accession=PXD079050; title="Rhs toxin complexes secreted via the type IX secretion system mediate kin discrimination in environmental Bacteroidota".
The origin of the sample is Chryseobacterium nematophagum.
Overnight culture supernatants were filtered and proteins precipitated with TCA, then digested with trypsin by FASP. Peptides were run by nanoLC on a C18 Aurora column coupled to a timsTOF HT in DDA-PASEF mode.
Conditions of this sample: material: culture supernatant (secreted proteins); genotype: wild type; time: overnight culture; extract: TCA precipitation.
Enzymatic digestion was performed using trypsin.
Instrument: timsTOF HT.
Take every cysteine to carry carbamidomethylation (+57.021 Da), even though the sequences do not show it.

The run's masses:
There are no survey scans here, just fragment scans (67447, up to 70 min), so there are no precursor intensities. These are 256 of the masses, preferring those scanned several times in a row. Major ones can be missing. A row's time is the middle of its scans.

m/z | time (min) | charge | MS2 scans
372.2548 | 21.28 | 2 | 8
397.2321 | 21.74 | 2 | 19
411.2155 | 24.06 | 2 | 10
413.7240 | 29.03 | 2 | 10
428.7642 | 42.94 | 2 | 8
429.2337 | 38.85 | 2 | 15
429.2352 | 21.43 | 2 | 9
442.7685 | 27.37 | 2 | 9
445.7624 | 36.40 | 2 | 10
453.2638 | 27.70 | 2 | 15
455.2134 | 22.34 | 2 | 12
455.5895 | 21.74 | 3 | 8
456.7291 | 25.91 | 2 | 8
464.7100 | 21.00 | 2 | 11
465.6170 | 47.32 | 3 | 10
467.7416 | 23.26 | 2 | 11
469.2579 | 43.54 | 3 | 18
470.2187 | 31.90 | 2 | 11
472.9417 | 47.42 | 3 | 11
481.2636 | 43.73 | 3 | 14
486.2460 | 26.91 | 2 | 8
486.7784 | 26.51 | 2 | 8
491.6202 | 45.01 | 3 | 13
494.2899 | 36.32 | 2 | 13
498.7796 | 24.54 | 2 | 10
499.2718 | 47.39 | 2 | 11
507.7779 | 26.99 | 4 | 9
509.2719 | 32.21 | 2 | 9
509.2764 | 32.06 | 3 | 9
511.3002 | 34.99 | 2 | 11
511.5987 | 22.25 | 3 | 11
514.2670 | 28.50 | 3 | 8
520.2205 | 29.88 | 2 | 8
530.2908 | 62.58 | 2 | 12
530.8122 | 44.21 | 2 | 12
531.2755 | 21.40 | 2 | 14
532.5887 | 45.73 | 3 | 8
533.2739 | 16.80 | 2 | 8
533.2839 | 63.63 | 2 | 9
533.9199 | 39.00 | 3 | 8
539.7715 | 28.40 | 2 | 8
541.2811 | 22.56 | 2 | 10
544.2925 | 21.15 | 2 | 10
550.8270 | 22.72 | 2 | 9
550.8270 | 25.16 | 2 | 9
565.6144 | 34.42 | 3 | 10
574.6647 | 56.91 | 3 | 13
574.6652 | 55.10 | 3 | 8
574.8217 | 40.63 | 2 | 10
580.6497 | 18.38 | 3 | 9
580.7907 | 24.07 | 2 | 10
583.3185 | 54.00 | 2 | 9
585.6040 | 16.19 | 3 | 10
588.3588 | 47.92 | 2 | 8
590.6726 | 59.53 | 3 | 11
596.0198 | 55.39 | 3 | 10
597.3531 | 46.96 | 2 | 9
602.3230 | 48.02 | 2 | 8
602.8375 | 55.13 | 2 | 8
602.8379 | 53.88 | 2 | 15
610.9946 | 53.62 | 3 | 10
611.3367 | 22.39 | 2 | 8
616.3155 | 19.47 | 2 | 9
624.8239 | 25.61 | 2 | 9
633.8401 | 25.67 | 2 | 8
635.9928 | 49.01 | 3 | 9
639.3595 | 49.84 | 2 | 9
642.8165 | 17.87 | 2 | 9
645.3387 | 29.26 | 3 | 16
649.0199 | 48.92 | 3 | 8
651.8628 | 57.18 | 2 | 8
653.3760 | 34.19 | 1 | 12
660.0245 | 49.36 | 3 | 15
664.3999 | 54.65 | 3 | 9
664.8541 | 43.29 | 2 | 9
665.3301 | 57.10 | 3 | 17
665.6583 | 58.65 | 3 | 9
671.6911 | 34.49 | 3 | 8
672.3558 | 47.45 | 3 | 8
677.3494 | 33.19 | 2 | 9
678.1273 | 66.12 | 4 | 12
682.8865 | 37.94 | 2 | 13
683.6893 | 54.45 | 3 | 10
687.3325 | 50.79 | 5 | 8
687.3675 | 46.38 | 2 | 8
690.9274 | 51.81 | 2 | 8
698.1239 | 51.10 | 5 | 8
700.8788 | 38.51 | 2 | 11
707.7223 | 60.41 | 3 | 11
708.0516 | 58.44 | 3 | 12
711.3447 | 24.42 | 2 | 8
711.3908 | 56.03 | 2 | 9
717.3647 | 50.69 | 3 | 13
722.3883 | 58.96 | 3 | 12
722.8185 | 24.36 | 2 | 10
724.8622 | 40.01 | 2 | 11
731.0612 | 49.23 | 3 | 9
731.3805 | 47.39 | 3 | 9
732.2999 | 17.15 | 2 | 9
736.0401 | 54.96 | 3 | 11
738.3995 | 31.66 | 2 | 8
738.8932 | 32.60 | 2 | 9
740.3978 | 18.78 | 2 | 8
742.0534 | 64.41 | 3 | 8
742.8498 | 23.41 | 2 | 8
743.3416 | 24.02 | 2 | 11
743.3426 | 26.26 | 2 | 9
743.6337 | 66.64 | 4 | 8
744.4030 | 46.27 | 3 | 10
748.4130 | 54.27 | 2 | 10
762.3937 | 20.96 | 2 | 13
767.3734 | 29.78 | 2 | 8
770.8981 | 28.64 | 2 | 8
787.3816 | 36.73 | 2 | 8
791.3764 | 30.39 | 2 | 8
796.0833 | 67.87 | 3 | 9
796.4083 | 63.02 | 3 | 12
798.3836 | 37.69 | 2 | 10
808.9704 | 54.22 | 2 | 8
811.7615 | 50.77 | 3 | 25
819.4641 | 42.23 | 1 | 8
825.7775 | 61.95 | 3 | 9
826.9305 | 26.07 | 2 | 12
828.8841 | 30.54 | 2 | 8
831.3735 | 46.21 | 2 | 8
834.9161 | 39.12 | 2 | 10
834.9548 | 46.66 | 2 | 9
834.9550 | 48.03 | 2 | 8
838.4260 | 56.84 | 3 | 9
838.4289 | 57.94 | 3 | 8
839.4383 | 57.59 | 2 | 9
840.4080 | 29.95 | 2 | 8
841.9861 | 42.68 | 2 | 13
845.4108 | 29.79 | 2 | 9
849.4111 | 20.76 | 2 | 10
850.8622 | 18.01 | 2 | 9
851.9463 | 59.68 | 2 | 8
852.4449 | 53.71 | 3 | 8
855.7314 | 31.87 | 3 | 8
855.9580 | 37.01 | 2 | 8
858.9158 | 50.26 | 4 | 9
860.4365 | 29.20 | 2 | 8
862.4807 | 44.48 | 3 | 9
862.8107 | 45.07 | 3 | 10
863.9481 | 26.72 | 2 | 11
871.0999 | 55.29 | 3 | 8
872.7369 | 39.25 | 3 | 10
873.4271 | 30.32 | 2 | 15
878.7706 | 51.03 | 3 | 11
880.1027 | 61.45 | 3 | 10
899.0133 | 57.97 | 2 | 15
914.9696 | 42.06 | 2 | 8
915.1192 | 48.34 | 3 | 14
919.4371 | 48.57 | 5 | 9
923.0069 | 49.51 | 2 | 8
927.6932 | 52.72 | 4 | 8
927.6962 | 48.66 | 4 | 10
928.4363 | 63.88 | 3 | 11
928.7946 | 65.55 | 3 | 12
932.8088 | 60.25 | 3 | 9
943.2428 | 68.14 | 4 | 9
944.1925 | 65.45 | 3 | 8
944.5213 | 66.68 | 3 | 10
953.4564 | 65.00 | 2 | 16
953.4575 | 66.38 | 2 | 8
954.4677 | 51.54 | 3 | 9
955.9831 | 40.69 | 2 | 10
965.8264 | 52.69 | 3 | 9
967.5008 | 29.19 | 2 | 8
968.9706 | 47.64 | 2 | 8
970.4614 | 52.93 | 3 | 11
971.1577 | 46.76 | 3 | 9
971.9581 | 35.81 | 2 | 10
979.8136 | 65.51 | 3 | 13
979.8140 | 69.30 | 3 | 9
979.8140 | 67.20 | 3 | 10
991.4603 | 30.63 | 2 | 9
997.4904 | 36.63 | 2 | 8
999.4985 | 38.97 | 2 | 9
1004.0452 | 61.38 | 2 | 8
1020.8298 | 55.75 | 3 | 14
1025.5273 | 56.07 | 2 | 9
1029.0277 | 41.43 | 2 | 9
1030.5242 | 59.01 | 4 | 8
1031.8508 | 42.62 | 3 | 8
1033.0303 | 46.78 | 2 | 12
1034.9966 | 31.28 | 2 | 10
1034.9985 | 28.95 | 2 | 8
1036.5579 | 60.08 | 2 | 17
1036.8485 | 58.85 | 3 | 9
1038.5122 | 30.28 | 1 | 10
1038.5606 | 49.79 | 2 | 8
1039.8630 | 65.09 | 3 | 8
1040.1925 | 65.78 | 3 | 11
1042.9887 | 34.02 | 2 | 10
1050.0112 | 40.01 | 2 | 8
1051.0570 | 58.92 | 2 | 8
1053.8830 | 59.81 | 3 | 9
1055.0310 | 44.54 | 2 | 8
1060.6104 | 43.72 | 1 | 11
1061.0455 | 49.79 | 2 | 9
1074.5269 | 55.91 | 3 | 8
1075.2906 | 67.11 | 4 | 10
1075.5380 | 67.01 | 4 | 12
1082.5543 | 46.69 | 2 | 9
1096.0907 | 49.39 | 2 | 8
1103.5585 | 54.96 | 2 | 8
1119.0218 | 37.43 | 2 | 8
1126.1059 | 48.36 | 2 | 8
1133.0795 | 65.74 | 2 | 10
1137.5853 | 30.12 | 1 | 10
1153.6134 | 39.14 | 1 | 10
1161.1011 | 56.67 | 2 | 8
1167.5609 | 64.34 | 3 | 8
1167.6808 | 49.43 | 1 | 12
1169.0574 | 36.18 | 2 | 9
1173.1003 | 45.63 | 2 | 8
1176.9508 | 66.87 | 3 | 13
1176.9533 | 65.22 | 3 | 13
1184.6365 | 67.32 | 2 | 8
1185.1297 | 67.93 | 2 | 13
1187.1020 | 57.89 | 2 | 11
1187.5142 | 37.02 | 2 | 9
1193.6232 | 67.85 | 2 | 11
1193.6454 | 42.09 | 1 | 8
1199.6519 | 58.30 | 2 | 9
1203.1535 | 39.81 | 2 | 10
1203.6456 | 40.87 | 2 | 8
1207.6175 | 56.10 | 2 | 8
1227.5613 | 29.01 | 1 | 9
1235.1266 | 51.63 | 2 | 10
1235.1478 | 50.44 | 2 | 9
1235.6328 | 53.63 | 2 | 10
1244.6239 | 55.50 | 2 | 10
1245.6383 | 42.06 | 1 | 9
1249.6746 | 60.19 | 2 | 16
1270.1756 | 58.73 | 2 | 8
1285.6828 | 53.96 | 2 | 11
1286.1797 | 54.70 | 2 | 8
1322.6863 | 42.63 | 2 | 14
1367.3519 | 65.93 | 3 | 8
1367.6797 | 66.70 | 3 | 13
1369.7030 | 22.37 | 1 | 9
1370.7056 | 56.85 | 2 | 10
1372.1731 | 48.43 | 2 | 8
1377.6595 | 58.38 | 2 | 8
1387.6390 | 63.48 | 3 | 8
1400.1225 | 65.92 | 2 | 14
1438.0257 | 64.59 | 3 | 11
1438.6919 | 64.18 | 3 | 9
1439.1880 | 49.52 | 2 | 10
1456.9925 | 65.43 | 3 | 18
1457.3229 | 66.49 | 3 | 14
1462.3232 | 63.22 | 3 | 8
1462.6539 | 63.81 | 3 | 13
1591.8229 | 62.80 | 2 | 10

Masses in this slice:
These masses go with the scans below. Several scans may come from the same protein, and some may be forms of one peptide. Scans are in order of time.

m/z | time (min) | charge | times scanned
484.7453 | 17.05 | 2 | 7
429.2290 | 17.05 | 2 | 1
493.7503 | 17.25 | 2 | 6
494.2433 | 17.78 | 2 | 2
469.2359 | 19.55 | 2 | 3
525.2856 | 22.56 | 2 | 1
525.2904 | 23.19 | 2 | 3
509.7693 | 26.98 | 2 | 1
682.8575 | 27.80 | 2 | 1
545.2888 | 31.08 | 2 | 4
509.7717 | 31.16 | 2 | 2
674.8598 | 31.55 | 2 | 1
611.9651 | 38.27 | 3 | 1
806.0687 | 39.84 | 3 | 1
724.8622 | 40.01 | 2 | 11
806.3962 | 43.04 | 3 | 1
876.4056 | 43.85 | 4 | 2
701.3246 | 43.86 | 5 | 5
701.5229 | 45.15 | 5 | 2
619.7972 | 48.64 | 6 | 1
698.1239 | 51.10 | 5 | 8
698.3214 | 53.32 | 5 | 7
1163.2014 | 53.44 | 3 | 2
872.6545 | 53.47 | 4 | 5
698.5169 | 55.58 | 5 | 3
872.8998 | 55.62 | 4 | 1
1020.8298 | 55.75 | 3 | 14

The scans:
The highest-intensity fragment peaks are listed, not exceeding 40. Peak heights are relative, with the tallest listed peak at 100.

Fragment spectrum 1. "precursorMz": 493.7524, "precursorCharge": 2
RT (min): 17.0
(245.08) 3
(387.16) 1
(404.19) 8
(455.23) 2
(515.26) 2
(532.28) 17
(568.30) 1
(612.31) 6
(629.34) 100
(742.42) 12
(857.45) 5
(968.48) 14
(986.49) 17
Fragment assignments: y3 at 404.19, y4 at 532.28, y5 at 629.34, y6 at 742.42, y7 at 857.45, b2 at 245.08, y3-NH3 at 387.16, y4-NH3 at 515.26, y5-NH3 at 612.31, p at 986.49, PKND internal at 455.23
Candidates:
1) EDLPKNDR, probability 99%
Source protein: T9SS C-terminal target domain-containing protein (D1632_16740, A0A3M7L8S5)

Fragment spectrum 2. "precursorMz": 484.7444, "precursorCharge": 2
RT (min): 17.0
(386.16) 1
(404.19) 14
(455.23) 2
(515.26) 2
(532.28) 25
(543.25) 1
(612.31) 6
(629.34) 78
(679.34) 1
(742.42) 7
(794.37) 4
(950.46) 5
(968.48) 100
Fragment assignments: y3 at 404.19, y4 at 532.28, y5 at 629.34, y6 at 742.42, b6 at 679.34, b7 at 794.37, y4-NH3 at 515.26, y5-NH3 at 612.31, p at 968.48, PKND internal at 455.23
Candidates:
1) ED[Dehydrated]LPKNDR, probability 45%
2) E[Dehydrated]DLPKNDR, probability 40%
The fragments leave the site open.
Source protein: T9SS C-terminal target domain-containing protein (D1632_16740, A0A3M7L8S5)

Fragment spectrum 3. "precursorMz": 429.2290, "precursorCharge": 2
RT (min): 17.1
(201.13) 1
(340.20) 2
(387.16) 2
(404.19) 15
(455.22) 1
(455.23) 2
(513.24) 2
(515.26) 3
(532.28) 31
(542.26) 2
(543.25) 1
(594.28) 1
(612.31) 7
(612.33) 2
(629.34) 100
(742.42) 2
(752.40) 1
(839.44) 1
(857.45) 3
Relative to scan 1, this peptide measures about 129.05 Da lighter. The peaks in common include that scan's y3, y4, y5 and y6.
Fragment assignments: y3 at 404.19, y4 at 532.28, y5 at 629.34, y6 at 742.42, y3-NH3 at 387.16, y4-NH3 at 515.26, y5-NH3 at 612.31, a2 at 201.13, p at 857.45, PKN internal at 340.20, PKND internal at 455.23
Candidates:
1) DLPKNDR, probability 99%
Source protein: T9SS C-terminal target domain-containing protein (D1632_16740, A0A3M7L8S5)

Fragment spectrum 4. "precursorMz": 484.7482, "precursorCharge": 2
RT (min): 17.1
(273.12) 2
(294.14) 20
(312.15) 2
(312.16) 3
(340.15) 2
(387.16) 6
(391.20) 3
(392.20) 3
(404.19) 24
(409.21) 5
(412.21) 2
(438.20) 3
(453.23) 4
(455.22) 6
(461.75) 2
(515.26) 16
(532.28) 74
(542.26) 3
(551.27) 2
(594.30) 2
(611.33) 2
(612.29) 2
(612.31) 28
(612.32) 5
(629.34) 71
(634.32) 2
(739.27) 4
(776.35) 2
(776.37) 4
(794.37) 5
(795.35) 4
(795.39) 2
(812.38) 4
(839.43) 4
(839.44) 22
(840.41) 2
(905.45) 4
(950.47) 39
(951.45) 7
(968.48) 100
Relative to scan 1, the neutral mass is about 18.01 Da lighter. Shared peaks include that scan's y3, y4 and y5. Shifted by that mass: that scan's y7 to 839.44.
Fragment assignments: y3 at 404.19, y4 at 532.28, y5 at 629.34, y7 at 839.44, b3 at 340.15, b7 at 794.37, y2-NH3 at 273.12, y3-NH3 at 387.16, y4-NH3 at 515.26, y5-H2O at 611.33, y5-NH3 at 612.31, b7-H2O at 776.35, a3 at 312.15, p at 968.48
Candidates:
1) ED[Dehydrated]LPKNDR, probability 75%
2) E[Dehydrated]DLPKNDR, probability 10%
The fragments leave the site open.
Source protein: T9SS C-terminal target domain-containing protein (D1632_16740, A0A3M7L8S5)

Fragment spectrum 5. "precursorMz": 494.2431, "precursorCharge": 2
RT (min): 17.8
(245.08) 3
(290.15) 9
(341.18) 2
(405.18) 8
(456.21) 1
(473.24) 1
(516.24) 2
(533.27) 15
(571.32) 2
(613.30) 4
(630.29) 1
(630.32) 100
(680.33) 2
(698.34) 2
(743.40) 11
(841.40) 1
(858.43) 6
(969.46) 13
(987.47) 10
Compared with scan 1, the neutral mass is about 0.98 Da heavier. The peaks in common include scan 1's b2. Shifted by that mass: scan 1's y3 to 405.18, y4 to 533.27, y5 to 630.32, y6 to 743.40, y7 to 858.43.
Fragment assignments: y2 at 290.15, y3 at 405.18, y4 at 533.27, y5 at 630.32, y6 at 743.40, y7 at 858.43, b2 at 245.08, b6 at 698.34, y4-NH3 at 516.24, y5-NH3 at 613.30, y7-NH3 at 841.40, b6-H2O at 680.33, p at 987.47, PKN[Deamidated] internal at 341.18, PKN[Deamidated]D internal at 456.21
Candidates:
1) EDLPKN[Deamidated]DR, probability 99%
Source protein: T9SS C-terminal target domain-containing protein (D1632_16740, A0A3M7L8S5)

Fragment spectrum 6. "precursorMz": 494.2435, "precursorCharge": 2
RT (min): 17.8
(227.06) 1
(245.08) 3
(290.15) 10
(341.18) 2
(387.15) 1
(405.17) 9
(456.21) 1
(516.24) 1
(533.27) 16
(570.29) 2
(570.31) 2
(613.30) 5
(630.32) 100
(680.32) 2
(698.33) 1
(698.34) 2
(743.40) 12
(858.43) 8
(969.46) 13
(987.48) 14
Same precursor as scan 5 and at about the same time. Shared peaks include scan 5's b2, b6, y2, y3, y4, y5, y6 and y7.
Fragment assignments: y2 at 290.15, y3 at 405.17, y4 at 533.27, y5 at 630.32, y6 at 743.40, y7 at 858.43, b2 at 245.08, b6 at 698.33, y4-NH3 at 516.24, y5-NH3 at 613.30, b2-H2O at 227.06, b6-H2O at 680.32, p at 987.48, PKN[Deamidated] internal at 341.18, PKN[Deamidated]D internal at 456.21
Candidates:
1) EDLPKN[Deamidated]DR, probability 99%
Source protein: T9SS C-terminal target domain-containing protein (D1632_16740, A0A3M7L8S5)

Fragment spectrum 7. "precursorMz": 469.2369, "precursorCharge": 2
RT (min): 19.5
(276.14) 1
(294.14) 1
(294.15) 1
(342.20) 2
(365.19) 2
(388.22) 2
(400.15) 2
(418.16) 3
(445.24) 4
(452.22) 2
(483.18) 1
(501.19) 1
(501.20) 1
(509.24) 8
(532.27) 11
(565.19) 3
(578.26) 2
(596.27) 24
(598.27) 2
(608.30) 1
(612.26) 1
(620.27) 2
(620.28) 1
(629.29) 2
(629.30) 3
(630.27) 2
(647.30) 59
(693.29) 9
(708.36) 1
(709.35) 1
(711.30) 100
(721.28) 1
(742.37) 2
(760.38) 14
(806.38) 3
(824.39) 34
Fragment assignments: y2 at 294.15, y3 at 365.19, y4 at 452.22, y5 at 509.24, y6 at 596.27, y7 at 711.30, y8 at 824.39, b3 at 342.20, y5-CH4SO at 445.24, y6-CH4SO at 532.27, y6-H2O at 578.26, y7-CH4SO at 647.30, y7-H2O at 693.29, y8-CH4SO at 760.38, y8-H2O at 806.38
Candidates:
1) LLDSGSAM[Oxidation]K, probability 99%
Source protein: T9SS C-terminal target domain-containing protein (D1632_16740, A0A3M7L8S5)

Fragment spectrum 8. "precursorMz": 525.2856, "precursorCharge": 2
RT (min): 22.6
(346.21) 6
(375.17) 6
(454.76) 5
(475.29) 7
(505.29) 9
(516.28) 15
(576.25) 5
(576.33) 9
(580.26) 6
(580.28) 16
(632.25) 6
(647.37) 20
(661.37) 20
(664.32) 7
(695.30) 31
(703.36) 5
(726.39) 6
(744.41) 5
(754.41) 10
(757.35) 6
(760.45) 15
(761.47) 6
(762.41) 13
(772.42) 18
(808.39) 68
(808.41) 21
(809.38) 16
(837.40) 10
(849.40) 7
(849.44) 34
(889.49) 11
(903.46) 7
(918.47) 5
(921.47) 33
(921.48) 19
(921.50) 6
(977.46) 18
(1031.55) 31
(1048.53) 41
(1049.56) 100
Fragment assignments: y6 at 580.28, y7 at 695.30, y8 at 808.39, y9 at 921.47, b8 at 772.42, b9 at 903.46, b8-H2O at 754.41, p-H2O²⁺ at 516.28, p at 1049.56
Candidates:
1) KLLDSGSAMK, probability 99%
Source protein: T9SS C-terminal target domain-containing protein (D1632_16740, A0A3M7L8S5)

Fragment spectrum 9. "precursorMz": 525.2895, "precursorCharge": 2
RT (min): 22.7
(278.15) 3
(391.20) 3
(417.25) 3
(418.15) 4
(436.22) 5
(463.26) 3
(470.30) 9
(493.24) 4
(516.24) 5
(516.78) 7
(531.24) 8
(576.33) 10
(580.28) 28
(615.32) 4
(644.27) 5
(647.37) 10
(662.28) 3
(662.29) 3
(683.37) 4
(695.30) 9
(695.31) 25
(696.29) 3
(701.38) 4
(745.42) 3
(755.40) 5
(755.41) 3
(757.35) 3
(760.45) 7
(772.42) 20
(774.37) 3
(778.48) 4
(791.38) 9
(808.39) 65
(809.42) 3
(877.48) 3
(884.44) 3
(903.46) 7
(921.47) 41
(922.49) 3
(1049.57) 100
The same precursor as scan 8 and at about the same time. The peaks in common include scan 8's b8, b9, y6, y7, y8 and y9.
Fragment assignments: y2 at 278.15, y4 at 436.22, y5 at 493.24, y6 at 580.28, y7 at 695.31, y8 at 808.39, y9 at 921.47, b4 at 470.30, b7 at 701.38, b8 at 772.42, b9 at 903.46, b7-H2O at 683.37, b8-NH3 at 755.40, p-NH3²⁺ at 516.78, p at 1049.57
Candidates:
1) KLLDSGSAMK, probability 99%
Source protein: T9SS C-terminal target domain-containing protein (D1632_16740, A0A3M7L8S5)

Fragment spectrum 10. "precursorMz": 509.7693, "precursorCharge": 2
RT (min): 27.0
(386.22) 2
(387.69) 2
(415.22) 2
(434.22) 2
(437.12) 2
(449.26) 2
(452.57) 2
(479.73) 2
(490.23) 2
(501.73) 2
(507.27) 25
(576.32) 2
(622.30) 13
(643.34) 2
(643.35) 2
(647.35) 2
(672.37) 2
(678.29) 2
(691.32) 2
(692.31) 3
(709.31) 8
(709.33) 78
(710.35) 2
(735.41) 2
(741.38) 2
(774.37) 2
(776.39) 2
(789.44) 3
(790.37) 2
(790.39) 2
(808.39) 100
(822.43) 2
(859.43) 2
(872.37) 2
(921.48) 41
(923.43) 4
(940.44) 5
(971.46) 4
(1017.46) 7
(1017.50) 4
Fragment assignments: y4 at 507.27, y5 at 622.30, y6 at 709.33, y7 at 808.39, y8 at 921.48, y6-H2O at 691.32, y6-NH3 at 692.31, y7-H2O at 790.39
Candidates:
1) PLVSDGQFR, probability 99%
Source protein: T9SS C-terminal target domain-containing protein (D1632_16740, A0A3M7L8S5)

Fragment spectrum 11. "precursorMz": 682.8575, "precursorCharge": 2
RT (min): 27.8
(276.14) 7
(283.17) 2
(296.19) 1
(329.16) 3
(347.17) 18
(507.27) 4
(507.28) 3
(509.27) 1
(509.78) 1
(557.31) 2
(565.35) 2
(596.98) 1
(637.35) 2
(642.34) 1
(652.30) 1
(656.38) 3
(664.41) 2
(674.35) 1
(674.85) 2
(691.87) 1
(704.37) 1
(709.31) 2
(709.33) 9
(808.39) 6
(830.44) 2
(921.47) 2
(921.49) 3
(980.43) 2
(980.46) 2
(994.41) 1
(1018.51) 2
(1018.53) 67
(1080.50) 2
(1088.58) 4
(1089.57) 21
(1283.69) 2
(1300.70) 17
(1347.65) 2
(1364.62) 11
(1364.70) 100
Relative to scan 10, the neutral mass is about 346.18 Da heavier. Recurring here: scan 10's y4, y6, y7 and y8.
Fragment assignments: y4 at 507.27, y6 at 709.33, y7 at 808.39, y8 at 921.47, y9 at 1018.53, y10 at 1089.57, b2 at 276.14, b3 at 347.17, b5 at 557.31, b6 at 656.38, b3-H2O at 329.16, p at 1364.70
Candidates:
1) M[Oxidation]KAPLVSDGQFR, probability 99%
Source protein: T9SS C-terminal target domain-containing protein (D1632_16740, A0A3M7L8S5)

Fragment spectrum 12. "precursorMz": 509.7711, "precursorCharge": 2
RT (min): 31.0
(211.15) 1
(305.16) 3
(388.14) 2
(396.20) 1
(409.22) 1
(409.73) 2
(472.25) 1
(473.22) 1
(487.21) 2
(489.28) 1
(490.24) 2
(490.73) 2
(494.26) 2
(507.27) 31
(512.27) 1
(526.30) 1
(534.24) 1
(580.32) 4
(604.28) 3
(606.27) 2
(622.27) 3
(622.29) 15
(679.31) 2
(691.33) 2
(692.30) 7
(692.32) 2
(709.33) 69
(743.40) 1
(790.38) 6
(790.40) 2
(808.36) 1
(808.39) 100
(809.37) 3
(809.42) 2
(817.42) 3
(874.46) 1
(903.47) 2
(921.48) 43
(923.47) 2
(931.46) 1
Same precursor as scan 10, but 4 min later. The peaks in common include scan 10's y4, y5, y6, y7 and y8.
Fragment assignments: y4 at 507.27, y5 at 622.29, y6 at 709.33, y7 at 808.39, y8 at 921.48, b5 at 512.27, y2-NH3 at 305.16, y4-NH3 at 490.24, y5-H2O at 604.28, y6-NH3 at 692.30, y8-H2O at 903.47, b5-H2O at 494.26
Candidates:
1) PLVSDGQFR, probability 99%
Source protein: T9SS C-terminal target domain-containing protein (D1632_16740, A0A3M7L8S5)

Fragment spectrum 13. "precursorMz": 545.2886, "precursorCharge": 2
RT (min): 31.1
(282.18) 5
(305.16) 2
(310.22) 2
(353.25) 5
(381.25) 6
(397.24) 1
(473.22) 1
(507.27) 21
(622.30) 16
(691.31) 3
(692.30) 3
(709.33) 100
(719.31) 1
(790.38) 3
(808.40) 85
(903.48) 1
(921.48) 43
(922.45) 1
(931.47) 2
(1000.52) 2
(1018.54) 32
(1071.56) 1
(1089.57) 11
Relative to scan 12, this peptide measures about 71.03 Da heavier. The peaks in common include that scan's y4, y5, y6, y7 and y8.
Fragment assignments: y4 at 507.27, y5 at 622.30, y6 at 709.33, y7 at 808.40, y8 at 921.48, y9 at 1018.54, b3 at 282.18, b4 at 381.25, y2-NH3 at 305.16, y6-NH3 at 692.30, y7-H2O at 790.38, y8-H2O at 903.48, y9-H2O at 1000.52, a4 at 353.25, p at 1089.57, PLV internal at 310.22
Candidates:
1) APLVSDGQFR, probability 99%
Source protein: T9SS C-terminal target domain-containing protein (D1632_16740, A0A3M7L8S5)

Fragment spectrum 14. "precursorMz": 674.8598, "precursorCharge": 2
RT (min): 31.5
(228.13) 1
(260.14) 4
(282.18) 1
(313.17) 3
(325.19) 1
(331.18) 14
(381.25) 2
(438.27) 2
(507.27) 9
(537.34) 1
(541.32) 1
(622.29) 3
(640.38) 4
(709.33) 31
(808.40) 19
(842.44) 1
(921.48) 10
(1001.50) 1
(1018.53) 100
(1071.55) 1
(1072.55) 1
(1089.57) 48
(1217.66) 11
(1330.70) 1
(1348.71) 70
Against scan 11, the neutral mass is about 16.00 Da lighter. Shared peaks include scan 11's y4, y6, y7, y8, y9 and y10. Moved by the same mass: scan 11's b2 to 260.14, b3 to 331.18, b5 to 541.32, b6 to 640.38.
Fragment assignments: y4 at 507.27, y5 at 622.29, y6 at 709.33, y7 at 808.40, y8 at 921.48, y9 at 1018.53, y10 at 1089.57, y11 at 1217.66, b2 at 260.14, b3 at 331.18, b5 at 541.32, b6 at 640.38, b8 at 842.44, y9-NH3 at 1001.50, y10-H2O at 1071.55, y10-NH3 at 1072.55, b3-H2O at 313.17, p at 1348.71, APL internal at 282.18, APLV internal at 381.25
Candidates:
1) MKAPLVSDGQFR, probability 99%
Source protein: T9SS C-terminal target domain-containing protein (D1632_16740, A0A3M7L8S5)

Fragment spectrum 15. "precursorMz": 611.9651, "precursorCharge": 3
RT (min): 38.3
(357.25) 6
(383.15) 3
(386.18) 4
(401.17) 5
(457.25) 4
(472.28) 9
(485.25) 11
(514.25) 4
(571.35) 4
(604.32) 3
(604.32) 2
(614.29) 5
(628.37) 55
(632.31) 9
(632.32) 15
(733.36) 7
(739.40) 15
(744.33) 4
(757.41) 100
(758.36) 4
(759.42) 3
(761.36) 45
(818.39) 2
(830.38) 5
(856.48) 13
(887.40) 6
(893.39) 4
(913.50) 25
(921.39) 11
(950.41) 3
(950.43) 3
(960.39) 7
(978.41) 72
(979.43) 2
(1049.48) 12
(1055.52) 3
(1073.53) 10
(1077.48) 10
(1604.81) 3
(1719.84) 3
Fragment assignments: y3 at 357.25, y4 at 472.28, y5 at 571.35, y6 at 628.37, y7 at 757.41, y8 at 856.48, y9 at 913.50, y9²⁺ at 457.25, y10 at 1073.53, y14 at 1604.81, y15 at 1719.84, b3 at 386.18, b4 at 485.25, b5 at 632.32, b6 at 761.36, b7 at 921.39, b8 at 978.41, b9 at 1077.48, y7-H2O at 739.40, y10-H2O at 1055.52, b6-NH3 at 744.33, b8-H2O at 960.39, a5 at 604.32, a6 at 733.36, a7 at 893.39, a9 at 1049.48, EGVD internal at 401.17
Candidates:
1) NDRVFECGVEGVDLPK, probability 99%
Source protein: T9SS C-terminal target domain-containing protein (D1632_16740, A0A3M7L8S5)

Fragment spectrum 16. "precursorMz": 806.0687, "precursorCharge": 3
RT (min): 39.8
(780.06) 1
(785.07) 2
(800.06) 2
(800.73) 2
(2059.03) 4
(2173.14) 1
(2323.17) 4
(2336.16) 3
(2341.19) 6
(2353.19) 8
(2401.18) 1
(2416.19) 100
Fragment assignments: y18 at 2059.03, p-H2O³⁺ at 800.06, p at 2416.19
Candidates:
1) EDLPKNDRVFECGVEGVDLPK, probability 60%
2) other, probability 40%
Source protein: T9SS C-terminal target domain-containing protein (D1632_16740, A0A3M7L8S5), if the peptide is right

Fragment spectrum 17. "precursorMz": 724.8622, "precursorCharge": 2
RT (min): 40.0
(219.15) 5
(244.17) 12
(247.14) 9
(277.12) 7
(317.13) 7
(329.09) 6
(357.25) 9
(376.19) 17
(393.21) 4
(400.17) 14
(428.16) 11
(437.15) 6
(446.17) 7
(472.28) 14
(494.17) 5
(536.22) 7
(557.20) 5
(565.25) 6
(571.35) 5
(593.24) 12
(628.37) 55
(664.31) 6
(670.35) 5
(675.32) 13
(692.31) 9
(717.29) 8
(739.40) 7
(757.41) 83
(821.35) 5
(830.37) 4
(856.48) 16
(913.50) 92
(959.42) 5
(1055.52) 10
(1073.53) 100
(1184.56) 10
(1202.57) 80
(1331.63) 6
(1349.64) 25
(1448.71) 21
Compared with scan 15, the neutral mass is about 385.16 Da lighter. Shared peaks include that scan's y3, y4, y5, y6, y7, y8, y9 and y10. Shifted by that mass: scan 15's b6 to 376.19 (b3 here), b7 to 536.22 (b4 here), b8 to 593.24 (b5 here), b9 to 692.31 (b6 here).
Fragment assignments: y2 at 244.17, y3 at 357.25, y4 at 472.28, y5 at 571.35, y6 at 628.37, y7 at 757.41, y8 at 856.48, y9 at 913.50, y10 at 1073.53, y11 at 1202.57, y12 at 1349.64, y12²⁺ at 675.32, b2 at 247.14, b3 at 376.19, b4 at 536.22, b5 at 593.24, b6 at 692.31, b7 at 821.35, y7-H2O at 739.40, y10-H2O at 1055.52, y11-H2O at 1184.56, y12-H2O at 1331.63, a2 at 219.15, a5 at 565.25, a6 at 664.31, p at 1448.71, FE internal at 277.12, CGV internal at 317.13, FEC internal at 437.15, ECGV internal at 446.17, FECG internal at 494.17
Candidates:
1) VFECGVEGVDLPK, probability 99%
Source protein: T9SS C-terminal target domain-containing protein (D1632_16740, A0A3M7L8S5)

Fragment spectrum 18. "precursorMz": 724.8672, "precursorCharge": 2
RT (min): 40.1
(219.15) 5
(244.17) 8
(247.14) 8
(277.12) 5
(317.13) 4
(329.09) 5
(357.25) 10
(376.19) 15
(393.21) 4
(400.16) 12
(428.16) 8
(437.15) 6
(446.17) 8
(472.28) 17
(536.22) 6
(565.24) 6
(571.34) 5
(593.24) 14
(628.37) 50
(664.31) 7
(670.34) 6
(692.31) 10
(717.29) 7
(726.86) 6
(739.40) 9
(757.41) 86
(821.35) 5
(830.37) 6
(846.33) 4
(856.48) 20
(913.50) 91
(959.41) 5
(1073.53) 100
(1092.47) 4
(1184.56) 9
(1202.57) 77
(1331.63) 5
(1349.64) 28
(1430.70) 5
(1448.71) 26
Same precursor as scan 17 and at about the same time. Recurring here: scan 17's y5, y6, y7, y8, y9, y10, y11 and y12.
Fragment assignments: y2 at 244.17, y3 at 357.25, y4 at 472.28, y5 at 571.34, y6 at 628.37, y7 at 757.41, y8 at 856.48, y9 at 913.50, y10 at 1073.53, y11 at 1202.57, y12 at 1349.64, b2 at 247.14, b3 at 376.19, b4 at 536.22, b5 at 593.24, b6 at 692.31, b7 at 821.35, b10 at 1092.47, y7-H2O at 739.40, y11-H2O at 1184.56, y12-H2O at 1331.63, a2 at 219.15, a5 at 565.24, a6 at 664.31, p at 1448.71, FE internal at 277.12, CGV internal at 317.13, FEC internal at 437.15, ECGV internal at 446.17
Candidates:
1) VFECGVEGVDLPK, probability 99%
Source protein: T9SS C-terminal target domain-containing protein (D1632_16740, A0A3M7L8S5)

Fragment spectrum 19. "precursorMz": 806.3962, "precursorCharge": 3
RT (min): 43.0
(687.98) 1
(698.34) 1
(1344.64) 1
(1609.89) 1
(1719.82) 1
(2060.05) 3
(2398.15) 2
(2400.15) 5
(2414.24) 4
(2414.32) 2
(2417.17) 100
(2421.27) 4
Against scan 6, the neutral mass is about 1429.69 Da heavier. The peaks in common include scan 6's b6. Moved by the same mass: that scan's y2 to 1719.82 (y15 here), y5 to 2060.05 (y18 here).
Fragment assignments: y15 at 1719.82, y18 at 2060.05, b6 at 698.34, b11 at 1344.64, p at 2417.17
Candidates:
1) EDLPKN[Deamidated]DRVFECGVEGVDLPK, probability 55%
2) other, probability 45%
Source protein: T9SS C-terminal target domain-containing protein (D1632_16740, A0A3M7L8S5), if the peptide is right

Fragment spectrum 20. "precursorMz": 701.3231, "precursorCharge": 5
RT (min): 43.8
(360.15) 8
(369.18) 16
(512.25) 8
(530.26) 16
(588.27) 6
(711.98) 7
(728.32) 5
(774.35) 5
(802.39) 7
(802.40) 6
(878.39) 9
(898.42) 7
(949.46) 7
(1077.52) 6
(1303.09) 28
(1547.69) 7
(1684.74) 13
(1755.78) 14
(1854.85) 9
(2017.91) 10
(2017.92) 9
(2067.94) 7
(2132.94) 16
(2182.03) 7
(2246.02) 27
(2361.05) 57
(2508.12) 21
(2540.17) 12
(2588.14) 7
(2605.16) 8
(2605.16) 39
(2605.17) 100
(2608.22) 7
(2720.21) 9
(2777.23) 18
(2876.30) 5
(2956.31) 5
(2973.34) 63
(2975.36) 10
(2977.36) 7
Fragment assignments: y7 at 802.40, y8 at 949.46, y9 at 1077.52, y13 at 1547.69, y13²⁺ at 774.35, y14 at 1684.74, y15 at 1755.78, y15²⁺ at 878.39, y16 at 1854.85, y17 at 2017.91, y18 at 2132.94, y19 at 2246.02, y20 at 2361.05, y21 at 2508.12, y22 at 2605.16, y22²⁺ at 1303.09, y23 at 2720.21, y24 at 2777.23, y25 at 2876.30, y26 at 2973.34, b7 at 530.26, b11 at 898.42, y19-CH4SO at 2182.03, y22-NH3 at 2588.14, y26-NH3 at 2956.31, b7-H2O at 512.25, DPF internal at 360.15, PVGD internal at 369.18, PFDID internal at 588.27
Candidates:
1) GVTGSGAPVGDPFDIDYVAHEM[Oxidation]GHQFGANHTFR, probability 98%
Source protein: T9SS C-terminal target domain-containing protein (D1632_16740, A0A3M7L8S5)

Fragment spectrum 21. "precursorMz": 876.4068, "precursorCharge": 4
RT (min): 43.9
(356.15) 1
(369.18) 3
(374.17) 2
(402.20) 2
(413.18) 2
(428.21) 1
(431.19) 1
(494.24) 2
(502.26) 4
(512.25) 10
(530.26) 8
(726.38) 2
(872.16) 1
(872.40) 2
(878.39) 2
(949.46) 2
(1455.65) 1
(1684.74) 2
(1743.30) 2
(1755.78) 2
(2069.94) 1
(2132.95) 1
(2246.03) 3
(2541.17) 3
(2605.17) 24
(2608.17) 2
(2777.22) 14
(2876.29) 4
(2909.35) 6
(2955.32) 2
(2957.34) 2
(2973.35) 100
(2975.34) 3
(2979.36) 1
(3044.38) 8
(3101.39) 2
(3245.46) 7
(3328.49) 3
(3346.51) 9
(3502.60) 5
The same neutral mass as scan 20, in a different charge state and at about the same time. The peaks in common include scan 20's y15, y15²⁺, y18, y19, y22, y24, y25 and y26.
Fragment assignments: y8 at 949.46, y14 at 1684.74, y15 at 1755.78, y15²⁺ at 878.39, y18 at 2132.95, y19 at 2246.03, y22 at 2605.17, y24 at 2777.22, y25 at 2876.29, y26 at 2973.35, y27 at 3044.38, y28 at 3101.39, y30 at 3245.46, y31 at 3346.51, b5 at 402.20, b7 at 530.26, b9 at 726.38, b32 at 3328.49, y22-CH4SO at 2541.17, y26-CH4SO at 2909.35, y26-H2O at 2955.32, b7-H2O at 512.25, a7 at 502.26, p at 3502.60, PVGD internal at 369.18
Candidates:
1) GVTGSGAPVGDPFDIDYVAHEM[Oxidation]GHQFGANHTFR, probability 90%
Source protein: T9SS C-terminal target domain-containing protein (D1632_16740, A0A3M7L8S5)

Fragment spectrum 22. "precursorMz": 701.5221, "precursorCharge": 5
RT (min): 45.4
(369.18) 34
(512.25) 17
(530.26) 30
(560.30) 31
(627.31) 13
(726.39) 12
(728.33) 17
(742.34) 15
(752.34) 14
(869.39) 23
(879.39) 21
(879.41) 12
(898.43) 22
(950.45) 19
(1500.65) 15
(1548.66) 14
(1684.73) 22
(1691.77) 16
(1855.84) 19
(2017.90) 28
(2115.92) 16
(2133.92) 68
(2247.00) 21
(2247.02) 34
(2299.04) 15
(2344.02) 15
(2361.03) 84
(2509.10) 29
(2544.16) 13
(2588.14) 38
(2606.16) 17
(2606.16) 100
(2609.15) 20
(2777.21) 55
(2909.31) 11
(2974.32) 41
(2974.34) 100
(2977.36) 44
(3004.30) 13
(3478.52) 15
Against scan 21, this peptide measures about 0.98 Da heavier. Shared peaks include that scan's b7 and b9. Shifted by that mass: that scan's y8 to 950.45, y18 to 2133.92, y19 to 2247.00, y22 to 2606.16, y26 to 2974.32.
Fragment assignments: y4 at 560.30, y8 at 950.45, y13 at 1548.66, y16 at 1855.84, y18 at 2133.92, y19 at 2247.00, y21 at 2509.10, y22 at 2606.16, y22³⁺ at 869.39, y26 at 2974.32, b7 at 530.26, b8 at 627.31, b9 at 726.39, b11 at 898.43, y18-H2O at 2115.92, y20-H2O at 2344.02, y22-H2O at 2588.14, b7-H2O at 512.25, PVGD internal at 369.18
Candidates:
1) GVTGSGAPVGDPFDIDYVAHEM[Oxidation]GHQFGAN[Deamidated]HTFR, probability 80%
2) other, probability 20%
Source protein: T9SS C-terminal target domain-containing protein (D1632_16740, A0A3M7L8S5), if the peptide is right

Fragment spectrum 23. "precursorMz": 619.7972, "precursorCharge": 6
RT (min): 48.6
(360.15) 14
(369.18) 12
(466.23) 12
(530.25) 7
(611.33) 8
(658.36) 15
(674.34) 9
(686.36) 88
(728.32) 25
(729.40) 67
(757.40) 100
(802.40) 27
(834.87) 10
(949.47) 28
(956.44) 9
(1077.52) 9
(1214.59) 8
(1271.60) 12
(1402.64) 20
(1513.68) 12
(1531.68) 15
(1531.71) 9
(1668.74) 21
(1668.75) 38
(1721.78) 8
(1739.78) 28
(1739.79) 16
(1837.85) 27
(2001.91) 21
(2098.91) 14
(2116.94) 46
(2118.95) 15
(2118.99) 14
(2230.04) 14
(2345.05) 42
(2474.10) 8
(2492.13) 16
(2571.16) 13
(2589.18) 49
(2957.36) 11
Relative to scan 20, the neutral mass is about 211.16 Da heavier. The peaks in common include scan 20's y7, y8 and y9.
Fragment assignments: y5 at 674.34, y7 at 802.40, y8 at 949.47, y9 at 1077.52, y10 at 1214.59, y11 at 1271.60, y12 at 1402.64, y13 at 1531.68, y14 at 1668.75, y14²⁺ at 834.87, y15 at 1739.78, y17 at 2001.91, y18 at 2116.94, y19 at 2230.04, y20 at 2345.05, y21 at 2492.13, y22 at 2589.18, y26 at 2957.36, b8 at 686.36, b9 at 757.40, y8-H2O²⁺ at 466.23, y13-H2O at 1513.68, y15-H2O at 1721.78, y21-H2O at 2474.10, y22-H2O at 2571.16, b7-H2O at 611.33, a8 at 658.36, a9 at 729.40, DPF internal at 360.15, PVGD internal at 369.18
Candidates:
1) ARGVTGSGAPVGDPFDIDYVAHEMGHQFGANHTFR, probability 98%
Source protein: T9SS C-terminal target domain-containing protein (D1632_16740, A0A3M7L8S5)

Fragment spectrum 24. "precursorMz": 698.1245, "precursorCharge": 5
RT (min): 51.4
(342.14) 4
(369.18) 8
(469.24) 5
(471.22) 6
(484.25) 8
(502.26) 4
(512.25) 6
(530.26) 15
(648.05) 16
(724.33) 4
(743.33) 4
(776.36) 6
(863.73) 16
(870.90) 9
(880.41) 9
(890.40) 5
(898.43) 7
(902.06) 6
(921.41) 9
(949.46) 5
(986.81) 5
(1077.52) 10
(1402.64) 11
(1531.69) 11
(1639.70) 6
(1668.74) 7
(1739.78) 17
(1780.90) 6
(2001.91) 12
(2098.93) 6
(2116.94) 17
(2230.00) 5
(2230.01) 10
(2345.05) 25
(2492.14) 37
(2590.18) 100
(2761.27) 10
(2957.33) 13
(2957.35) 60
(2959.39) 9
Compared with scan 20, the neutral mass is about 15.99 Da lighter. Shared peaks include scan 20's b7, b11, y8 and y9. Shifted by that mass: that scan's y13 to 1531.69, y14 to 1668.74, y15 to 1739.78, y17 to 2001.91, y18 to 2116.94.
Fragment assignments: y8 at 949.46, y9 at 1077.52, y12 at 1402.64, y13 at 1531.69, y14 at 1668.74, y15 at 1739.78, y17 at 2001.91, y18 at 2116.94, y19 at 2230.01, y20 at 2345.05, y21 at 2492.14, y22³⁺ at 863.73, y23³⁺ at 902.06, y24 at 2761.27, y26 at 2957.35, b7 at 530.26, b11 at 898.43, y18-H2O at 2098.93, b7-H2O at 512.25, b11-H2O at 880.41, a7 at 502.26
Candidates:
1) GVTGSGAPVGDPFDIDYVAHEMGHQFGANHTFR, probability 90%
Source protein: T9SS C-terminal target domain-containing protein (D1632_16740, A0A3M7L8S5)

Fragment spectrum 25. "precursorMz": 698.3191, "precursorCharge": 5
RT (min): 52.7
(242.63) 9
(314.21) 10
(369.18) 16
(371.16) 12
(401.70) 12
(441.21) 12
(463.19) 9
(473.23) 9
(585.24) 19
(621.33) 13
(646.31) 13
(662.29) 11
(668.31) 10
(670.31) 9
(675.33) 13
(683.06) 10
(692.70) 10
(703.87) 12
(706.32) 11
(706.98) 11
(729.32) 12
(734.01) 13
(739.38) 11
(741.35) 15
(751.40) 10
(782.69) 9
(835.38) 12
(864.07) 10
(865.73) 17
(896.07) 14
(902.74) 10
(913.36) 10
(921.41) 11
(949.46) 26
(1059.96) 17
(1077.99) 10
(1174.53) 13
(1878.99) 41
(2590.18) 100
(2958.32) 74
Compared with scan 24, the neutral mass is about 0.97 Da heavier. Shared peaks include scan 24's y8. Shifted by that mass, divided by the ion's charge: that scan's y22³⁺ to 864.07, y26 to 2958.32.
Fragment assignments: y7²⁺ at 401.70, y8 at 949.46, y14²⁺ at 835.38, y17³⁺ at 668.31, y20³⁺ at 782.69, y22 at 2590.18, y22³⁺ at 864.07, y24³⁺ at 921.41, y26 at 2958.32, b26³⁺ at 896.07, b6-H2O at 441.21, PVGD internal at 369.18
Candidates:
1) GVTGSGAPVGDPFDIDYVAHEMGHQ[Deamidated]FGANHTFR, probability 65%
2) other, probability 35%
Source protein: T9SS C-terminal target domain-containing protein (D1632_16740, A0A3M7L8S5), if the peptide is right

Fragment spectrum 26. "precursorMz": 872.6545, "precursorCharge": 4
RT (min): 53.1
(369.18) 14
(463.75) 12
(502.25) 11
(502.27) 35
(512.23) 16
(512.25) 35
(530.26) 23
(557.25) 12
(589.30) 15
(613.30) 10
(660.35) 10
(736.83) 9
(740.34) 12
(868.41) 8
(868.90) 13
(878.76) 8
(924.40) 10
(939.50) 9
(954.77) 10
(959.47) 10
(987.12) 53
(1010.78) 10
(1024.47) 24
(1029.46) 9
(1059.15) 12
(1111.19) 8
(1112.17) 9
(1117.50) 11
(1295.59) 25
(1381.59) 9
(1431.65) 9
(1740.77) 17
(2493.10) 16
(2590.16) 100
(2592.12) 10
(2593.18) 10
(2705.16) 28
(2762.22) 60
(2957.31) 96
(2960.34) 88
Against scan 24, the neutral mass is about 1.00 Da heavier. Recurring here: scan 24's b7. Moved by the same mass: that scan's y15 to 1740.77, y21 to 2493.10, y24 to 2762.22.
Fragment assignments: y14³⁺ at 557.25, y15 at 1740.77, y21 at 2493.10, y22 at 2590.16, y22²⁺ at 1295.59, y23 at 2705.16, y24 at 2762.22, y24²⁺ at 1381.59, y28³⁺ at 1029.46, y31³⁺ at 1111.19, b7 at 530.26, b7-H2O at 512.25, a7 at 502.27, p-NH3⁴⁺ at 868.41, PVGD internal at 369.18, PVGDPF internal at 613.30
Candidates:
1) GVTGSGAPVGDPFDIDYVAHEMGHQ[Deamidated]FGANHTFR, probability 55%
2) GVTGSGAPVGDPFDIDYVAHEMGHQFGAN[Deamidated]HTFR, probability 25%
3) other, probability 20%
The fragments leave the site open.
Source protein: T9SS C-terminal target domain-containing protein (D1632_16740, A0A3M7L8S5), if the peptide is right

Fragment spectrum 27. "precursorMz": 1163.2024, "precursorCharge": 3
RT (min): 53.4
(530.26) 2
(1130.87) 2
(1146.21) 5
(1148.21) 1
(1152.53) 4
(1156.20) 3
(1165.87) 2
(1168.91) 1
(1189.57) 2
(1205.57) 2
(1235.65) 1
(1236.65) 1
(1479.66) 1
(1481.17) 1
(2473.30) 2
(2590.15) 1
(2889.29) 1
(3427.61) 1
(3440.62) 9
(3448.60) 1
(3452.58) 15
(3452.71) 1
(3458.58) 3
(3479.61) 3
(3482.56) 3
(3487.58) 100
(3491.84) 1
Fragment assignments: y22 at 2590.15, y26²⁺ at 1479.66, b7 at 530.26, p at 3487.58
Candidates:
1) GVTGSGAPVGDPFDIDYVAHEMGHQ[Deamidated]FGANHTFR, probability 25%
2) GVTGSGAPVGDPFDIDYVAHEMGHQFGAN[Deamidated]HTFR, probability 20%
3) other, probability 55%
The fragments leave the site open.
Source protein: T9SS C-terminal target domain-containing protein (D1632_16740, A0A3M7L8S5), if the peptide is right

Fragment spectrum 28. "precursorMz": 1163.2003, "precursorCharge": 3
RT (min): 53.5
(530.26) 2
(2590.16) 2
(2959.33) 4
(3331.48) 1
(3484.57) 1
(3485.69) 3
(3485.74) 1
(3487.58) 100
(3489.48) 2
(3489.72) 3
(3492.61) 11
Fragment assignments: y22 at 2590.16, y31 at 3331.48, b7 at 530.26, p at 3487.58
Candidates:
1) GVTGSGAPVGDPFDIDYVAHEMGHQ[Deamidated]FGANHTFR, probability 25%
2) GVTGSGAPVGDPFDIDYVAHEMGHQFGAN[Deamidated]HTFR, probability 20%
3) GVTGSGAPVGDPFDIDYVAHEMGHQFGANHTFR at M+1, probability 5%
4) other, probability 50%
Source protein: T9SS C-terminal target domain-containing protein (D1632_16740, A0A3M7L8S5), if the peptide is right

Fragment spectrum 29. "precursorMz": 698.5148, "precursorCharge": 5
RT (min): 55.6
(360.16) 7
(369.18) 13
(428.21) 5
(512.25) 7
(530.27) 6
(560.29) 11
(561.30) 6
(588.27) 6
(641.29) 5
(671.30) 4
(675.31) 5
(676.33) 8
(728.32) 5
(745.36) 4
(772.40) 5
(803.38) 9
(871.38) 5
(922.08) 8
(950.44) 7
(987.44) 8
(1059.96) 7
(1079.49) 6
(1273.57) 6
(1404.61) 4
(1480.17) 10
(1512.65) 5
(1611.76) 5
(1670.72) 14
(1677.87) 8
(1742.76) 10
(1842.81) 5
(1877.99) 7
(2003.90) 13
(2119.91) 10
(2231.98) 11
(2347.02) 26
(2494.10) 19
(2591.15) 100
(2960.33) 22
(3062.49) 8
Against scan 24, the neutral mass is about 1.95 Da heavier. Recurring here: that scan's b7. Shifted by that mass: scan 24's y9 to 1079.49, y12 to 1404.61, y14 to 1670.72, y19 to 2231.98, y20 to 2347.02.
Fragment assignments: y4 at 560.29, y5 at 675.31, y7 at 803.38, y8 at 950.44, y9 at 1079.49, y11 at 1273.57, y12 at 1404.61, y14 at 1670.72, y15²⁺ at 871.38, y17 at 2003.90, y18²⁺ at 1059.96, y19 at 2231.98, y20 at 2347.02, y21 at 2494.10, y22 at 2591.15, y26²⁺ at 1480.17, b7 at 530.27, b7-H2O at 512.25, DPF internal at 360.16, PVGD internal at 369.18, PFDID internal at 588.27
Candidates:
1) GVTGSGAPVGDPFDIDYVAHEMGHQ[Deamidated]FGAN[Deamidated]HTFR, probability 98%
Source protein: T9SS C-terminal target domain-containing protein (D1632_16740, A0A3M7L8S5)

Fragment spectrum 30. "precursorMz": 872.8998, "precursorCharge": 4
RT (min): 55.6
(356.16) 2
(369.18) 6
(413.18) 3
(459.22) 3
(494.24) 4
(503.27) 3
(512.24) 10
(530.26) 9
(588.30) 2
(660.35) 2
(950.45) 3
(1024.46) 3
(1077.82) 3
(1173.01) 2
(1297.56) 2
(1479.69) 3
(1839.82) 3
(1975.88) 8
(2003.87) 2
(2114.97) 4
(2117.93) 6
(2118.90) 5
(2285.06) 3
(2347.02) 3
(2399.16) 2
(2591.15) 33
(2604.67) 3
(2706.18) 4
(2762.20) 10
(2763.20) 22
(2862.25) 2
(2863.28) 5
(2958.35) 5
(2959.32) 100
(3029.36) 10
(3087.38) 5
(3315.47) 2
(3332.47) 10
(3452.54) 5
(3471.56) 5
The same neutral mass as scan 29, in a different charge state and at about the same time. Recurring here: scan 29's b7, y8, y17, y20 and y22.
Fragment assignments: y8 at 950.45, y17 at 2003.87, y18 at 2118.90, y20 at 2347.02, y22 at 2591.15, y23 at 2706.18, y24 at 2763.20, y25 at 2862.25, y26 at 2959.32, y28 at 3087.38, y30³⁺ at 1077.82, y31 at 3332.47, b6 at 459.22, b7 at 530.26, y31-NH3 at 3315.47, b7-H2O at 512.24, PVGD internal at 369.18, y25+i at 2863.28
Candidates:
1) GVTGSGAPVGDPFDIDYVAHEMGHQ[Deamidated]FGAN[Deamidated]HTFR, probability 60%
2) GVTGSGAPVGDPFDIDYVAHEMGHQFGAN[Deamidated]HTFR at M+1, probability 5%
3) other, probability 35%
A deamidated peptide is hard to tell from a heavier isotope of the unmodified one.
Source protein: T9SS C-terminal target domain-containing protein (D1632_16740, A0A3M7L8S5), if the peptide is right

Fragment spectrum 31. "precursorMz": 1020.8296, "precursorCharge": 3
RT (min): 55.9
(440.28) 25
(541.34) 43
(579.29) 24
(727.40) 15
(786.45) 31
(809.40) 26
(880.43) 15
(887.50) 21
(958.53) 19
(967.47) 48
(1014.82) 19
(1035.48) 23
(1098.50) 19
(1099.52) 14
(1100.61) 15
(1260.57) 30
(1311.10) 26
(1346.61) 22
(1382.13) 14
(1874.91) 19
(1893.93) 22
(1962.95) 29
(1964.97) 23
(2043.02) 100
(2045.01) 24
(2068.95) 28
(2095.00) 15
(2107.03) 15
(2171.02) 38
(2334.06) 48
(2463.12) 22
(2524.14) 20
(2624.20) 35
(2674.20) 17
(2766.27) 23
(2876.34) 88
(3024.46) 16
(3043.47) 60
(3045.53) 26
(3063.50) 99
Fragment assignments: y5 at 579.29, y7 at 809.40, y8 at 880.43, y9 at 967.47, y10 at 1098.50, y20²⁺ at 1035.48, y21 at 2171.02, y22 at 2334.06, y23 at 2463.12, y24²⁺ at 1260.57, y25²⁺ at 1311.10, y26²⁺ at 1346.61, y27²⁺ at 1382.13, y28 at 2876.34, b5 at 440.28, b6 at 541.34, b8 at 727.40, b20 at 1962.95, y26-H2O at 2674.20, b19-NH3 at 1874.91, p-H2O³⁺ at 1014.82
Candidates:
1) LALAATGEYTTFHGGTVSNAMSAMVTTMAR, probability 90%
Source protein: T9SS C-terminal target domain-containing protein (D1632_16740, A0A3M7L8S5)

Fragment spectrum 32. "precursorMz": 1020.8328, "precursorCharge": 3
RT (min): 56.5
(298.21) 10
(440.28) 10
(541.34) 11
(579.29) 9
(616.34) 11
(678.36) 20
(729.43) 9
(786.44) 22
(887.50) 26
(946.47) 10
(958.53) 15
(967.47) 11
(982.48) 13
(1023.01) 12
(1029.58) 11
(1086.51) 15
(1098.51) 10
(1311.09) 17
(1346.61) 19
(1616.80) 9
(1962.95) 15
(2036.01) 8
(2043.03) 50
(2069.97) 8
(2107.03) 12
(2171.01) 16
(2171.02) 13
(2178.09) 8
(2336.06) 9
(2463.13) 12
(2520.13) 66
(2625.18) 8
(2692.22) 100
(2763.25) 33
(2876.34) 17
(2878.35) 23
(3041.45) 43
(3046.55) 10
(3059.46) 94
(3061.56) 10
The same precursor as scan 31. Shared peaks include that scan's y5, y9, y10, y21, y23, y25²⁺, y26²⁺ and y28.
Fragment assignments: y5 at 579.29, y6 at 678.36, y9 at 967.47, y10 at 1098.51, y20 at 2069.97, y21 at 2171.01, y23 at 2463.13, y24 at 2520.13, y25²⁺ at 1311.09, y26 at 2692.22, y26²⁺ at 1346.61, y27 at 2763.25, y28 at 2876.34, b3 at 298.21, b5 at 440.28, b6 at 541.34, b19²⁺ at 946.47, b20 at 1962.95
Candidates:
1) LALAATGEYTTFHGGTVSNAMSAMVTTMAR, probability 90%
Source protein: T9SS C-terminal target domain-containing protein (D1632_16740, A0A3M7L8S5)

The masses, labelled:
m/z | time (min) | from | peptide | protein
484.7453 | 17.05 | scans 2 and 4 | ED[Dehydrated]LPKNDR (site uncertain) | T9SS C-terminal target domain-containing protein (A0A3M7L8S5)
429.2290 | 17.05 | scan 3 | DLPKNDR | T9SS C-terminal target domain-containing protein (A0A3M7L8S5)
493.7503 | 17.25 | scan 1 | EDLPKNDR | T9SS C-terminal target domain-containing protein (A0A3M7L8S5)
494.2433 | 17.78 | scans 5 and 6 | EDLPKN[Deamidated]DR | T9SS C-terminal target domain-containing protein (A0A3M7L8S5)
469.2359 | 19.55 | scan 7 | LLDSGSAM[Oxidation]K | T9SS C-terminal target domain-containing protein (A0A3M7L8S5)
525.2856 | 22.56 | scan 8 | KLLDSGSAMK | T9SS C-terminal target domain-containing protein (A0A3M7L8S5)
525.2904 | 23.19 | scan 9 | KLLDSGSAMK | T9SS C-terminal target domain-containing protein (A0A3M7L8S5)
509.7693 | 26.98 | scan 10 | PLVSDGQFR | T9SS C-terminal target domain-containing protein (A0A3M7L8S5)
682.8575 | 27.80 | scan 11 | M[Oxidation]KAPLVSDGQFR | T9SS C-terminal target domain-containing protein (A0A3M7L8S5)
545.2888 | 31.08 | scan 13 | APLVSDGQFR | T9SS C-terminal target domain-containing protein (A0A3M7L8S5)
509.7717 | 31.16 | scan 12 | PLVSDGQFR | T9SS C-terminal target domain-containing protein (A0A3M7L8S5)
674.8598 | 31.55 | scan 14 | MKAPLVSDGQFR | T9SS C-terminal target domain-containing protein (A0A3M7L8S5)
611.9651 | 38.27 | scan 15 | NDRVFECGVEGVDLPK | T9SS C-terminal target domain-containing protein (A0A3M7L8S5)
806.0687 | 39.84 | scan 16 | EDLPKNDRVFECGVEGVDLPK (uncertain) | T9SS C-terminal target domain-containing protein (A0A3M7L8S5), if the peptide is right
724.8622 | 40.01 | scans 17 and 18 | VFECGVEGVDLPK | T9SS C-terminal target domain-containing protein (A0A3M7L8S5)
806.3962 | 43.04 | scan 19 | EDLPKN[Deamidated]DRVFECGVEGVDLPK (uncertain) | T9SS C-terminal target domain-containing protein (A0A3M7L8S5), if the peptide is right
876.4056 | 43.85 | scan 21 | GVTGSGAPVGDPFDIDYVAHEM[Oxidation]GHQFGANHTFR | T9SS C-terminal target domain-containing protein (A0A3M7L8S5)
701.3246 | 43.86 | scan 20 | GVTGSGAPVGDPFDIDYVAHEM[Oxidation]GHQFGANHTFR | T9SS C-terminal target domain-containing protein (A0A3M7L8S5)
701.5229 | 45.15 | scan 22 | GVTGSGAPVGDPFDIDYVAHEM[Oxidation]GHQFGAN[Deamidated]HTFR (uncertain) | T9SS C-terminal target domain-containing protein (A0A3M7L8S5), if the peptide is right
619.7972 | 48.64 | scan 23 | ARGVTGSGAPVGDPFDIDYVAHEMGHQFGANHTFR | T9SS C-terminal target domain-containing protein (A0A3M7L8S5)
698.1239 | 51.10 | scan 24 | GVTGSGAPVGDPFDIDYVAHEMGHQFGANHTFR | T9SS C-terminal target domain-containing protein (A0A3M7L8S5)
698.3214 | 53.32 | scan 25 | GVTGSGAPVGDPFDIDYVAHEMGHQ[Deamidated]FGANHTFR (uncertain) | T9SS C-terminal target domain-containing protein (A0A3M7L8S5), if the peptide is right
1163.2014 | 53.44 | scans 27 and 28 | GVTGSGAPVGDPFDIDYVAHEMGHQ[Deamidated]FGANHTFR (only a guess) | T9SS C-terminal target domain-containing protein (A0A3M7L8S5), if the peptide is right
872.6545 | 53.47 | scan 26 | GVTGSGAPVGDPFDIDYVAHEMGHQ[Deamidated]FGANHTFR (uncertain) | T9SS C-terminal target domain-containing protein (A0A3M7L8S5), if the peptide is right
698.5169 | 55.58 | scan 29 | GVTGSGAPVGDPFDIDYVAHEMGHQ[Deamidated]FGAN[Deamidated]HTFR | T9SS C-terminal target domain-containing protein (A0A3M7L8S5)
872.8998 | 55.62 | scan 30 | GVTGSGAPVGDPFDIDYVAHEMGHQ[Deamidated]FGAN[Deamidated]HTFR (uncertain) | T9SS C-terminal target domain-containing protein (A0A3M7L8S5), if the peptide is right
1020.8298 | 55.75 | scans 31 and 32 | LALAATGEYTTFHGGTVSNAMSAMVTTMAR | T9SS C-terminal target domain-containing protein (A0A3M7L8S5)

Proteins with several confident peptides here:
- Scans 1, 2, 3, 4, 5, 6, 7, 8, 9, 10, 11, 12, 13, 14, 15, 17, 18, 20, 21, 23, 24, 29, 31 and 32: 12 peptides of T9SS C-terminal target domain-containing protein (D1632_16740, A0A3M7L8S5). These scans cover residues 161-200, 204-233 and 315-349 of its 732 residues. Scans 16, 19, 22, 25, 26, 27, 28 and 30 may belong here too.